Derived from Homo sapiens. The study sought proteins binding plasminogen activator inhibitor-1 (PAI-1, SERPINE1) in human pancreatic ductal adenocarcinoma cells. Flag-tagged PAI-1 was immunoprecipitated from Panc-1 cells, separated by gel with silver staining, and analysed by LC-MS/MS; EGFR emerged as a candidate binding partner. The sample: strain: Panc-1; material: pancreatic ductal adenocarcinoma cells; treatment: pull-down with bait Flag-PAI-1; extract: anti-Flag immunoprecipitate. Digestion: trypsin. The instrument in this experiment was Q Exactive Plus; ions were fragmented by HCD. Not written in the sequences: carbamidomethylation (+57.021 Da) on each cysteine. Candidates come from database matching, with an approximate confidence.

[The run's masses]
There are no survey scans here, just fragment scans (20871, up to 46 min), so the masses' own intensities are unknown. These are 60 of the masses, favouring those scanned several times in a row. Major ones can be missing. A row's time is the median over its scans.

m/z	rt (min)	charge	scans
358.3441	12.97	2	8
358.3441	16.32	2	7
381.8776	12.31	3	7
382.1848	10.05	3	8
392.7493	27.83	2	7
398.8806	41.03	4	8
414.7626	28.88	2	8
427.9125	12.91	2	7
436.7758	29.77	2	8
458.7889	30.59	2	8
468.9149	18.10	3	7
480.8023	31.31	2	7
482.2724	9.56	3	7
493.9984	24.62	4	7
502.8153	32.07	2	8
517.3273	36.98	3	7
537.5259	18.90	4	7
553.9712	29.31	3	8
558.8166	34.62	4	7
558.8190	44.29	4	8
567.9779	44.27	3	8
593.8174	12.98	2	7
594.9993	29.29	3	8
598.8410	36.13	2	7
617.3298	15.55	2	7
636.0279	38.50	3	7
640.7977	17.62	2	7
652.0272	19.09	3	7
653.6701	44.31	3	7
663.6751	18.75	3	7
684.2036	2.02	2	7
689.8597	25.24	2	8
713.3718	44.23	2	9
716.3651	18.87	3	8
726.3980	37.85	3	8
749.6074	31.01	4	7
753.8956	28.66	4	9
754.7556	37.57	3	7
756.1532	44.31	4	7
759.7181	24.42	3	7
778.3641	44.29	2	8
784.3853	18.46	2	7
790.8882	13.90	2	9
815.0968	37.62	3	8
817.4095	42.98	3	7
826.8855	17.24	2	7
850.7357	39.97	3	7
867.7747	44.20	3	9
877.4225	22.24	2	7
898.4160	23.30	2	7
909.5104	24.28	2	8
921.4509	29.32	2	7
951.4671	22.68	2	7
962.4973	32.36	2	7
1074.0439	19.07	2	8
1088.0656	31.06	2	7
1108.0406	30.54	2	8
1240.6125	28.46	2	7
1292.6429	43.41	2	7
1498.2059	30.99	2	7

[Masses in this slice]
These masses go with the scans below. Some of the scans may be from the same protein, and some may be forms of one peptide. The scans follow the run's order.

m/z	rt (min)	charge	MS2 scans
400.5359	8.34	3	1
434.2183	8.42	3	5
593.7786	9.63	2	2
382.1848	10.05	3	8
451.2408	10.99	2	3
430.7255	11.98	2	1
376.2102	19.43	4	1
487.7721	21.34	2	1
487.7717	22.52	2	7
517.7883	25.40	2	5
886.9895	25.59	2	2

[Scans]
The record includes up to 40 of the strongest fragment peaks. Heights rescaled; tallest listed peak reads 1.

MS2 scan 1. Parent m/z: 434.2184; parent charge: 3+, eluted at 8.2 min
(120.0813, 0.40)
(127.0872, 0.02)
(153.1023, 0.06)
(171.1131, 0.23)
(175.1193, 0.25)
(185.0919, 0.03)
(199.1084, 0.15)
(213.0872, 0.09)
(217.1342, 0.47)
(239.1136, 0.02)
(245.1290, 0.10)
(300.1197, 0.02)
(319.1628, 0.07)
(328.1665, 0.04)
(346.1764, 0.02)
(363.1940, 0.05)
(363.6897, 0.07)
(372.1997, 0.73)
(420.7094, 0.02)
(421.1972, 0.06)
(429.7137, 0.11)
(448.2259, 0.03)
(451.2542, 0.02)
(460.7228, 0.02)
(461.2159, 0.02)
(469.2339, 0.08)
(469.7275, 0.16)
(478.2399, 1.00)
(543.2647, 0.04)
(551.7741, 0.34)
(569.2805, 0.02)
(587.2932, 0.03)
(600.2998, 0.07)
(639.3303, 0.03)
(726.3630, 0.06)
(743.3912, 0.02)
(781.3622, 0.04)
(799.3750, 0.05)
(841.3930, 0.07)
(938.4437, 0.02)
Possible sequences:
1) TPFPDSSTHRR	99%
Fragment matches: 120.0813 imm(F), 171.1131 a2, 175.1193 y1, 185.0919 int(PD-CO), 199.1084 b2, 213.0872 int(PD), 217.1342 int(PF-CO), 239.1136 int(TH), 245.1290 int(PF), 300.1197 int(PDS), 319.1628 y8³⁺, 328.1665 b3-H2O, 346.1764 b3, 363.1940 y6-H2O²⁺, 363.6897 y6-NH3²⁺, 372.1997 y6²⁺, 420.7094 y7-H2O²⁺, 421.1972 y7-NH3²⁺, 429.7137 y7²⁺, 451.2542 y3-NH3, 469.2339 y8-H2O²⁺, 469.7275 y8-NH3²⁺, 478.2399 y8²⁺, 543.2647 y9-NH3²⁺, 551.7741 y9²⁺, 600.2998 y10²⁺, 639.3303 y5-NH3, 726.3630 y6-NH3, 743.3912 y6, 841.3930 y7-NH3, 938.4437 y8-NH3

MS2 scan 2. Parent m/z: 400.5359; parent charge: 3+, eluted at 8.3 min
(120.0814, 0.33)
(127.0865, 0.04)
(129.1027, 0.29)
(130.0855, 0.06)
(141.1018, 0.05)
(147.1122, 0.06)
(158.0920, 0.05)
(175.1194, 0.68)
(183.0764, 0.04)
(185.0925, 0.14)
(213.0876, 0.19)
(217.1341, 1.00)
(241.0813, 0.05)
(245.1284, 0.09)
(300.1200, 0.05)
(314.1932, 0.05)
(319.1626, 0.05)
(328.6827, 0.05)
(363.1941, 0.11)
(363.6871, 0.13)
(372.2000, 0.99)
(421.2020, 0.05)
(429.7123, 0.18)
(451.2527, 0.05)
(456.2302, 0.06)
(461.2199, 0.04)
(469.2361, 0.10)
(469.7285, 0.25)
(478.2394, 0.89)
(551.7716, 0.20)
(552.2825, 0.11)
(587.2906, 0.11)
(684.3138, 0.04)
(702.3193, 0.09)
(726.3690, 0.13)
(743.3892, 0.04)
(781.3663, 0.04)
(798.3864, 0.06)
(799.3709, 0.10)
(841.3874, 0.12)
Relative to scan 1, the neutral mass is about 101.05 Da lighter. Recurring here: that scan's y1, y6, y6²⁺, y7²⁺, y8²⁺, y8³⁺ and y9²⁺. Moved by the same mass: scan 1's b3 to 245.1284 (b2 here).
Possible sequences:
1) PFPDSSTHRR	99%
Fragment matches: 120.0814 imm(F), 158.0920 y1-NH3, 175.1194 y1, 185.0925 int(PD-CO), 213.0876 int(PD), 217.1341 a2, 245.1284 b2, 300.1200 int(PDS), 314.1932 y2-NH3, 319.1626 y8³⁺, 328.6827 y5²⁺, 363.1941 y6-H2O²⁺, 363.6871 y6-NH3²⁺, 372.2000 y6²⁺, 421.2020 y7-NH3²⁺, 429.7123 y7²⁺, 451.2527 y3-NH3, 469.2361 y8-H2O²⁺, 469.7285 y8-NH3²⁺, 478.2394 y8²⁺, 551.7716 y9²⁺, 726.3690 y6-NH3, 743.3892 y6, 841.3874 y7-NH3

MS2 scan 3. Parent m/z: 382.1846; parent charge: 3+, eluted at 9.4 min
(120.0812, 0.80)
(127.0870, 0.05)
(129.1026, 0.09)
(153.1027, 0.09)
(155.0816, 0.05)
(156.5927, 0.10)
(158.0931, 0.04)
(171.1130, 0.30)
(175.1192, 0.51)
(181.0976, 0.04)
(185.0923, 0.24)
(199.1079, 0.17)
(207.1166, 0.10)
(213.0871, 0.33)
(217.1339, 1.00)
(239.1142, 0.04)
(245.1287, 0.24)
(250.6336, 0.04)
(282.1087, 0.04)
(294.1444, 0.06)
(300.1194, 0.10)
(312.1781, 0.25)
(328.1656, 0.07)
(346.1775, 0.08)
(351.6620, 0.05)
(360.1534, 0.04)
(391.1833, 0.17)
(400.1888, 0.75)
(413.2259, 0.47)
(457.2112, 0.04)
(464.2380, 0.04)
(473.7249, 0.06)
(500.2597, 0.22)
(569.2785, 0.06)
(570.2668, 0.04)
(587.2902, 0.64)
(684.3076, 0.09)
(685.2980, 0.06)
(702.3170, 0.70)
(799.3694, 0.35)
Relative to scan 1, the neutral mass is about 156.10 Da lighter. Recurring here: that scan's b2, b3 and y1. Shifted by that mass, divided by the ion's charge: scan 1's y6 to 587.2902 (y5 here), y7²⁺ to 351.6620 (y6²⁺ here), y8²⁺ to 400.1888 (y7²⁺ here), y9²⁺ to 473.7249 (y8²⁺ here).
Possible sequences:
1) TPFPDSSTHR	99%
Fragment matches: 120.0812 imm(F), 156.5927 y2²⁺, 158.0931 y1-NH3, 171.1130 a2, 175.1192 y1, 181.0976 b2-H2O, 185.0923 int(PD-CO), 199.1079 b2, 207.1166 y3²⁺, 213.0871 int(PD), 217.1339 int(PF-CO), 239.1142 int(TH), 245.1287 int(PF), 250.6336 y4²⁺, 282.1087 int(PDS-H2O), 300.1194 int(PDS), 312.1781 y2, 328.1656 b3-H2O, 346.1775 b3, 351.6620 y6²⁺, 360.1534 int(FPD), 391.1833 y7-H2O²⁺, 400.1888 y7²⁺, 413.2259 y3, 457.2112 int(PFPD), 473.7249 y8²⁺, 500.2597 y4, 569.2785 y5-H2O, 570.2668 y5-NH3, 587.2902 y5, 684.3076 y6-H2O, 702.3170 y6, 799.3694 y7

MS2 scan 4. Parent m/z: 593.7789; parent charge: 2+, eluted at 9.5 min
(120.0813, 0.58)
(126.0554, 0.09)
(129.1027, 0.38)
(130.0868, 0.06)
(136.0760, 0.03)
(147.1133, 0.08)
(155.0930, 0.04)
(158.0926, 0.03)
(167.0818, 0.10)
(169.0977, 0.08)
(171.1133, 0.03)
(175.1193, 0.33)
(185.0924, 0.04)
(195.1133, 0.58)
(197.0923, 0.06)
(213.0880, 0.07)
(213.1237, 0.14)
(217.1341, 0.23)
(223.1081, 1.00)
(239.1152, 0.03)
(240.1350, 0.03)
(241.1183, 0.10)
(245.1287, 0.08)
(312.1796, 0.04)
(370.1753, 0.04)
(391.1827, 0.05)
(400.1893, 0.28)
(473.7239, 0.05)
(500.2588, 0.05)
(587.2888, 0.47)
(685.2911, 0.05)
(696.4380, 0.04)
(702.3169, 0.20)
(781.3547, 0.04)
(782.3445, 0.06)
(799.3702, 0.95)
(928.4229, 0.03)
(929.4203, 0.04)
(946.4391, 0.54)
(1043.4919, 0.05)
Against scan 3, the neutral mass is about 42.01 Da heavier. The peaks in common include that scan's y1, y2, y4, y5, y6, y7, y7²⁺ and y8²⁺. Shifted by that mass: scan 3's b2 to 241.1183.
Possible sequences:
1) [+42.0106]-TPFPDSSTHR	90%
Fragment matches: 120.0813 imm(F), 158.0926 y1-NH3, 175.1193 y1, 185.0924 int(PD-CO), 213.0880 int(PD), 213.1237 a2, 217.1341 int(PF-CO), 223.1081 b2-H2O, 239.1152 int(TH), 241.1183 b2, 245.1287 int(PF), 312.1796 y2, 370.1753 b3-H2O, 391.1827 y7-H2O²⁺, 400.1893 y7²⁺, 473.7239 y8²⁺, 500.2588 y4, 587.2888 y5, 685.2911 y6-NH3, 702.3169 y6, 781.3547 y7-H2O, 782.3445 y7-NH3, 799.3702 y7, 928.4229 y8-H2O, 929.4203 y8-NH3, 946.4391 y8, 1043.4919 y9

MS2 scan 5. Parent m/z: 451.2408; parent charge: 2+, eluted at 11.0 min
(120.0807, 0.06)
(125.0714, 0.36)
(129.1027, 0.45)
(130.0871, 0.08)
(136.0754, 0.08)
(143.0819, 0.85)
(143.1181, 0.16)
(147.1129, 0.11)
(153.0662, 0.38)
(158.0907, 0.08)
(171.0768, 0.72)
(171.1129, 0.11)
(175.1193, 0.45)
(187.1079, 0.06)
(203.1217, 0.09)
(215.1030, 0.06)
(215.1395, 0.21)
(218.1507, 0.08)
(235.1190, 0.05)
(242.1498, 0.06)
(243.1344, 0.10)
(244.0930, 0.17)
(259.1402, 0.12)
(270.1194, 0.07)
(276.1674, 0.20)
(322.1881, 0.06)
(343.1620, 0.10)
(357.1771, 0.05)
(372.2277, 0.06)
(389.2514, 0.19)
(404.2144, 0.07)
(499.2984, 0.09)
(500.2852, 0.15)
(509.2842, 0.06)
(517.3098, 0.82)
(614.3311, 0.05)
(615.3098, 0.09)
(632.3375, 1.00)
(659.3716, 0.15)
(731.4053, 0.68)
Possible sequences:
1) [+42.0106]-GAVDQLTR	90%
Fragment matches: 143.0819 a2, 143.1181 int(AV-CO), 153.0662 b2-H2O, 158.0907 y1-NH3, 171.0768 b2, 171.1129 int(AV), 175.1193 y1, 187.1079 int(VD-CO), 215.1030 int(VD), 215.1395 int(LT), 242.1498 a3, 244.0930 int(DQ), 259.1402 y2-NH3, 276.1674 y2, 343.1620 int(VDQ), 357.1771 int(DQL), 372.2277 y3-NH3, 389.2514 y3, 499.2984 y4-H2O, 500.2852 y4-NH3, 517.3098 y4, 614.3311 y5-H2O, 615.3098 y5-NH3, 632.3375 y5, 731.4053 y6

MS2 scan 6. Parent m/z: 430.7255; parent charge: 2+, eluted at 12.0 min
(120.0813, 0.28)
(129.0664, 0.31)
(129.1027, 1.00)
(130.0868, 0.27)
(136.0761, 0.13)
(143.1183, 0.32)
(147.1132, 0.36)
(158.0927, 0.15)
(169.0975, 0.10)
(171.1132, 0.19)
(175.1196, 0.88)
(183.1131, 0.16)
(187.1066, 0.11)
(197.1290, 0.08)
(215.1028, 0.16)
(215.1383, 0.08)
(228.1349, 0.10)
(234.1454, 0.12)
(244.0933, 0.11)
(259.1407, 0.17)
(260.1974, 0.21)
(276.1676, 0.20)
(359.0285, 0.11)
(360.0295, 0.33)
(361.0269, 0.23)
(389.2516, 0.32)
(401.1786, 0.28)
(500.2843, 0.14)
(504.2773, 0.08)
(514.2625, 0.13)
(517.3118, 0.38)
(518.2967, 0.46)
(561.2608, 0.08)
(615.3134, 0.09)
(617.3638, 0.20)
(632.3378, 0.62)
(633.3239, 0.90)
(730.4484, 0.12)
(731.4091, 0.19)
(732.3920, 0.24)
Compared with scan 5, the neutral mass is about 41.03 Da lighter. Shared peaks include scan 5's y1, y2 and y3.
Possible sequences:
1) GAVDQ[+0.9840]LTR	85%
Fragment matches: 129.0664 b2, 158.0927 y1-NH3, 175.1196 y1, 228.1349 b3, 259.1407 y2-NH3, 276.1676 y2, 389.2516 y3, 500.2843 y4-H2O, 518.2967 y4, 615.3134 y5-H2O, 633.3239 y5, 732.3920 y6

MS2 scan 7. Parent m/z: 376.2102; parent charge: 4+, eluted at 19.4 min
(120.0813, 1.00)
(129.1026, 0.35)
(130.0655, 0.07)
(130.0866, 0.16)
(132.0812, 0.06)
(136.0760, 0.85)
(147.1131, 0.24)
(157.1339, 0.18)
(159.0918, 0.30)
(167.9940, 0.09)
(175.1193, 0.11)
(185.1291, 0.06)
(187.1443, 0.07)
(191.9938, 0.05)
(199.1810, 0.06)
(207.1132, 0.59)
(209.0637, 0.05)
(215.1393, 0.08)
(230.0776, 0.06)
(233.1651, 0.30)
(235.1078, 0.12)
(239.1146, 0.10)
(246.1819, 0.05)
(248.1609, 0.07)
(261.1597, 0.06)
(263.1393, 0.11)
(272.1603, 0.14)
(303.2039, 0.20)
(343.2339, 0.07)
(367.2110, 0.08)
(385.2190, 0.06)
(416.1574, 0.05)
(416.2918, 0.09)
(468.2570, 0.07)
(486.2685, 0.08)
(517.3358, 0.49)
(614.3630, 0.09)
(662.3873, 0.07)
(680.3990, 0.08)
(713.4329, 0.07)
Possible sequences:
1) FIINDWVKTHTK	99%
Fragment matches: 120.0813 imm(F), 129.1026 y1-H2O, 130.0866 y1-NH3, 147.1131 y1, 159.0918 imm(W), 233.1651 a2, 248.1609 y2, 261.1597 b2, 367.2110 y3-H2O, 385.2190 y3, 416.1574 int(NDW), 468.2570 y4-H2O, 486.2685 y4, 614.3630 y5, 713.4329 y6

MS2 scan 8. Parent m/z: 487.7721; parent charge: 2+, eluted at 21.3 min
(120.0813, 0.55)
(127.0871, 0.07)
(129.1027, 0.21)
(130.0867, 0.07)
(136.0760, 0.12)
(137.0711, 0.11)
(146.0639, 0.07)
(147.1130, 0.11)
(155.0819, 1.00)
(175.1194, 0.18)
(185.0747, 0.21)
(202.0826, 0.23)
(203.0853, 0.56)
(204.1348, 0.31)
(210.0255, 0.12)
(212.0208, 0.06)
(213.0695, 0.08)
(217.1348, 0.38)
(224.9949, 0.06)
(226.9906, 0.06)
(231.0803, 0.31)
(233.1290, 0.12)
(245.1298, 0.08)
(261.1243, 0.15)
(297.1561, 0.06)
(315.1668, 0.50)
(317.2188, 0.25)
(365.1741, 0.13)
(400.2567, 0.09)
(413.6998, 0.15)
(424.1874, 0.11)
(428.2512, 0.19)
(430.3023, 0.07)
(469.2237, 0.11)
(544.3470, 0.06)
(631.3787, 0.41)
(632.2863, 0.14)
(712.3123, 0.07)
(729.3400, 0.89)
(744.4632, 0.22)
Possible sequences:
1) [+42.0106]-GMISNLLGK	80%
Fragment matches: 129.1027 y1-H2O, 130.0867 y1-NH3, 147.1130 y1, 203.0853 a2, 204.1348 y2, 213.0695 b2-H2O, 231.0803 b2, 297.1561 int(ISN-H2O), 315.1668 int(ISN), 317.2188 y3, 428.2512 int(ISNL), 430.3023 y4, 544.3470 y5, 631.3787 y6, 744.4632 y7

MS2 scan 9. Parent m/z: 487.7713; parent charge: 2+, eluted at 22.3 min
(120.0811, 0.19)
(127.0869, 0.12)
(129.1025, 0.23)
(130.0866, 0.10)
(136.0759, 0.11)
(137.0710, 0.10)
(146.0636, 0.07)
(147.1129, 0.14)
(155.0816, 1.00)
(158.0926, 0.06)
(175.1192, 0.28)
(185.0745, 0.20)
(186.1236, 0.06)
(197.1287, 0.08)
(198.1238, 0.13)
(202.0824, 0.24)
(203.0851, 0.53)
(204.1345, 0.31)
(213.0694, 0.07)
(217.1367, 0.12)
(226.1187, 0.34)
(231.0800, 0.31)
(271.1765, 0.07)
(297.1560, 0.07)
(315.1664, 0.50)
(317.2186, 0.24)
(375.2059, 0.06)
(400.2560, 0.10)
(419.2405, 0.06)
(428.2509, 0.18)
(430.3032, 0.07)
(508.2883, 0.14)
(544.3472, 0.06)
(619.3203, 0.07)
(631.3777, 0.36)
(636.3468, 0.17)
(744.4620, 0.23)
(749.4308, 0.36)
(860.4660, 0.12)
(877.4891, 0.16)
Possible sequences:
1) [+26.0157]-GM[+15.9949]ISNLLGK	85%
Fragment matches: 129.1025 y1-H2O, 130.0866 y1-NH3, 147.1129 y1, 186.1236 y2-H2O, 203.0851 a2, 204.1345 y2, 213.0694 b2-H2O, 231.0800 b2, 297.1560 int(ISN-H2O), 315.1664 int(ISN), 317.2186 y3, 428.2509 int(ISNL), 430.3032 y4, 544.3472 y5, 631.3777 y6, 744.4620 y7

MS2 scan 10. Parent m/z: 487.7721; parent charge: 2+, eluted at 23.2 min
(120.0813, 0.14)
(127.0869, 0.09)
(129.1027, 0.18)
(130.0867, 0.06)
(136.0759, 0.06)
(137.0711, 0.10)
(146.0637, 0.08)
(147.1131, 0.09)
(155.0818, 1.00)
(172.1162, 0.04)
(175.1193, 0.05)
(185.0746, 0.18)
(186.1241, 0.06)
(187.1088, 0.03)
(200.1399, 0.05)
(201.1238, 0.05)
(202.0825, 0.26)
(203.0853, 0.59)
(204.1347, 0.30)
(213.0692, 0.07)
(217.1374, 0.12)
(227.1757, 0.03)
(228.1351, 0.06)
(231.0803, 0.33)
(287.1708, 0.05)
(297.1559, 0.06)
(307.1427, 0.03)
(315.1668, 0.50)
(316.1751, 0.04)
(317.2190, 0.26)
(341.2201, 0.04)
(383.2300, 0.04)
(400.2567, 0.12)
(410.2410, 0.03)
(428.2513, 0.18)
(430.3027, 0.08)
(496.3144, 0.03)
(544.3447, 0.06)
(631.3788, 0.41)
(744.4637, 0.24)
Same precursor as scan 9. A modification may sit on another residue here, which would move the fragments between the two sites. Recurring here: that scan's b2, y1, y2, y3, y4, y5, y6 and y7.
Possible sequences:
1) [+42.0106]-GMISNLLGK	85%
Fragment matches: 129.1027 y1-H2O, 130.0867 y1-NH3, 147.1131 y1, 186.1241 y2-H2O, 187.1088 y2-NH3, 200.1399 int(NL-CO), 201.1238 int(IS), 202.0825 int(SN), 203.0853 a2, 204.1347 y2, 213.0692 b2-H2O, 227.1757 int(LL), 228.1351 int(NL), 231.0803 b2, 297.1559 int(ISN-H2O), 315.1668 int(ISN), 317.2190 y3, 341.2201 int(NLL), 428.2513 int(ISNL), 430.3027 y4, 544.3447 y5, 631.3788 y6, 744.4637 y7

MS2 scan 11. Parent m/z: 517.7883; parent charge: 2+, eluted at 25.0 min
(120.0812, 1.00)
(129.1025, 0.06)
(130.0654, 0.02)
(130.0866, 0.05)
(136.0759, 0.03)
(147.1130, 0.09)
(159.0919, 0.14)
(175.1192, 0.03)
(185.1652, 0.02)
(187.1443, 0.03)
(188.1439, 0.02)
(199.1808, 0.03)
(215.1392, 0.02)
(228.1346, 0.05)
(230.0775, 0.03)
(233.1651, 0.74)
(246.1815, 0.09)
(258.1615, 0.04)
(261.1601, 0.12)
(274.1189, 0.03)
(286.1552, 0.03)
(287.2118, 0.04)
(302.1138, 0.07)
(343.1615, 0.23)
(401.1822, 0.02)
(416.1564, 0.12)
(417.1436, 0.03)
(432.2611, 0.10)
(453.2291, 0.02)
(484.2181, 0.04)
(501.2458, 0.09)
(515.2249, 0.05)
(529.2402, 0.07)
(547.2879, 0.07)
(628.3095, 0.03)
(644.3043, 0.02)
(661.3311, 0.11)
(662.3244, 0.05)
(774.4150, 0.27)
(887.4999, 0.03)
Relative to scan 7, the neutral mass is about 467.25 Da lighter. Recurring here: that scan's b2 and y1. Shifted by that mass: that scan's y6 to 246.1815 (y2 here).
Possible sequences:
1) FIINDWVK	99%
Fragment matches: 120.0812 imm(F), 129.1025 y1-H2O, 130.0866 y1-NH3, 147.1130 y1, 159.0919 imm(W), 228.1346 int(IN), 230.0775 int(ND), 233.1651 a2, 246.1815 y2, 258.1615 int(WV-CO), 261.1601 b2, 274.1189 int(DW-CO), 286.1552 int(WV), 302.1138 int(DW), 343.1615 int(IND), 401.1822 int(DWV), 416.1564 int(NDW), 432.2611 y3, 515.2249 int(NDWV), 529.2402 int(INDW), 547.2879 y4, 644.3043 y5-NH3, 661.3311 y5, 774.4150 y6, 887.4999 y7

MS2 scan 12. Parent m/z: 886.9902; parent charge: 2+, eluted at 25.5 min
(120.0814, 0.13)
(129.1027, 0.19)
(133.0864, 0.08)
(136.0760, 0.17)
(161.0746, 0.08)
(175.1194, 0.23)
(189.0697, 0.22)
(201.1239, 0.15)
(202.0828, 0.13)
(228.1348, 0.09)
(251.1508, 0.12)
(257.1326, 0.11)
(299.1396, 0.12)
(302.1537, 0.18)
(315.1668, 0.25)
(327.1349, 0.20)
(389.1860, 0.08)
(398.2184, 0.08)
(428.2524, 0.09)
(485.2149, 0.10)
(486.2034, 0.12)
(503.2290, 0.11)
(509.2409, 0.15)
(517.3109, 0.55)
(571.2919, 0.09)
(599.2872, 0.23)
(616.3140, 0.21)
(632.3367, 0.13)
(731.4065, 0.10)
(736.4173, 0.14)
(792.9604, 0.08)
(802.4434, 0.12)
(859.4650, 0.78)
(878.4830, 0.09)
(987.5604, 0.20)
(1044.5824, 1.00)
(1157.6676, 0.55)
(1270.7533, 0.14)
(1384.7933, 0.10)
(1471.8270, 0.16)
Relative to scan 5, this peptide measures about 871.50 Da heavier. Recurring here: that scan's y1, y4, y5 and y6.
Possible sequences:
1) GMISNLLGKGAVDQLTR	99%
Fragment matches: 161.0746 a2, 175.1194 y1, 189.0697 b2, 201.1239 int(IS), 202.0828 int(SN), 228.1348 int(NL), 302.1537 b3, 315.1668 int(ISN), 389.1860 b4, 428.2524 int(ISNL), 485.2149 b5-H2O, 486.2034 b5-NH3, 503.2290 b5, 517.3109 y4, 599.2872 b6-NH3, 616.3140 b6, 632.3367 y5, 731.4065 y6, 736.4173 y14²⁺, 792.9604 y15²⁺, 802.4434 y7, 859.4650 y8, 878.4830 prec-NH3²⁺, 987.5604 y9, 1044.5824 y10, 1157.6676 y11, 1270.7533 y12, 1384.7933 y13, 1471.8270 y14

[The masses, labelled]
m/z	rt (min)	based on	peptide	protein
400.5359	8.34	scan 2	PFPDSSTHRR	SERPINE1
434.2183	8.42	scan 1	TPFPDSSTHRR	SERPINE1
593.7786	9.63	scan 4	[+42.0106]-TPFPDSSTHR	SERPINE1
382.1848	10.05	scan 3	TPFPDSSTHR	SERPINE1
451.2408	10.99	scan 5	[+42.0106]-GAVDQLTR	SERPINE1
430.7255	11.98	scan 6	GAVDQ[+0.9840]LTR	SERPINE1
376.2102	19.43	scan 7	FIINDWVKTHTK	SERPINE1
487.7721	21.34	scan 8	[+42.0106]-GMISNLLGK (uncertain)	SERPINE1, if the peptide is right
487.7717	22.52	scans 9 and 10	[+26.0157]-GM[+15.9949]ISNLLGK	SERPINE1
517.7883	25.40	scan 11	FIINDWVK	SERPINE1
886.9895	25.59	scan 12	GMISNLLGKGAVDQLTR	SERPINE1

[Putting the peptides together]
- Scans 1, 2, 3, 4, 5, 6, 7, 9, 10, 11 and 12: 8 peptides of Plasminogen activator inhibitor 1 (SERPINE1, P05121). These scans cover residues 157-185 and 200-210 of its 402 residues. Scan 8 may belong here too.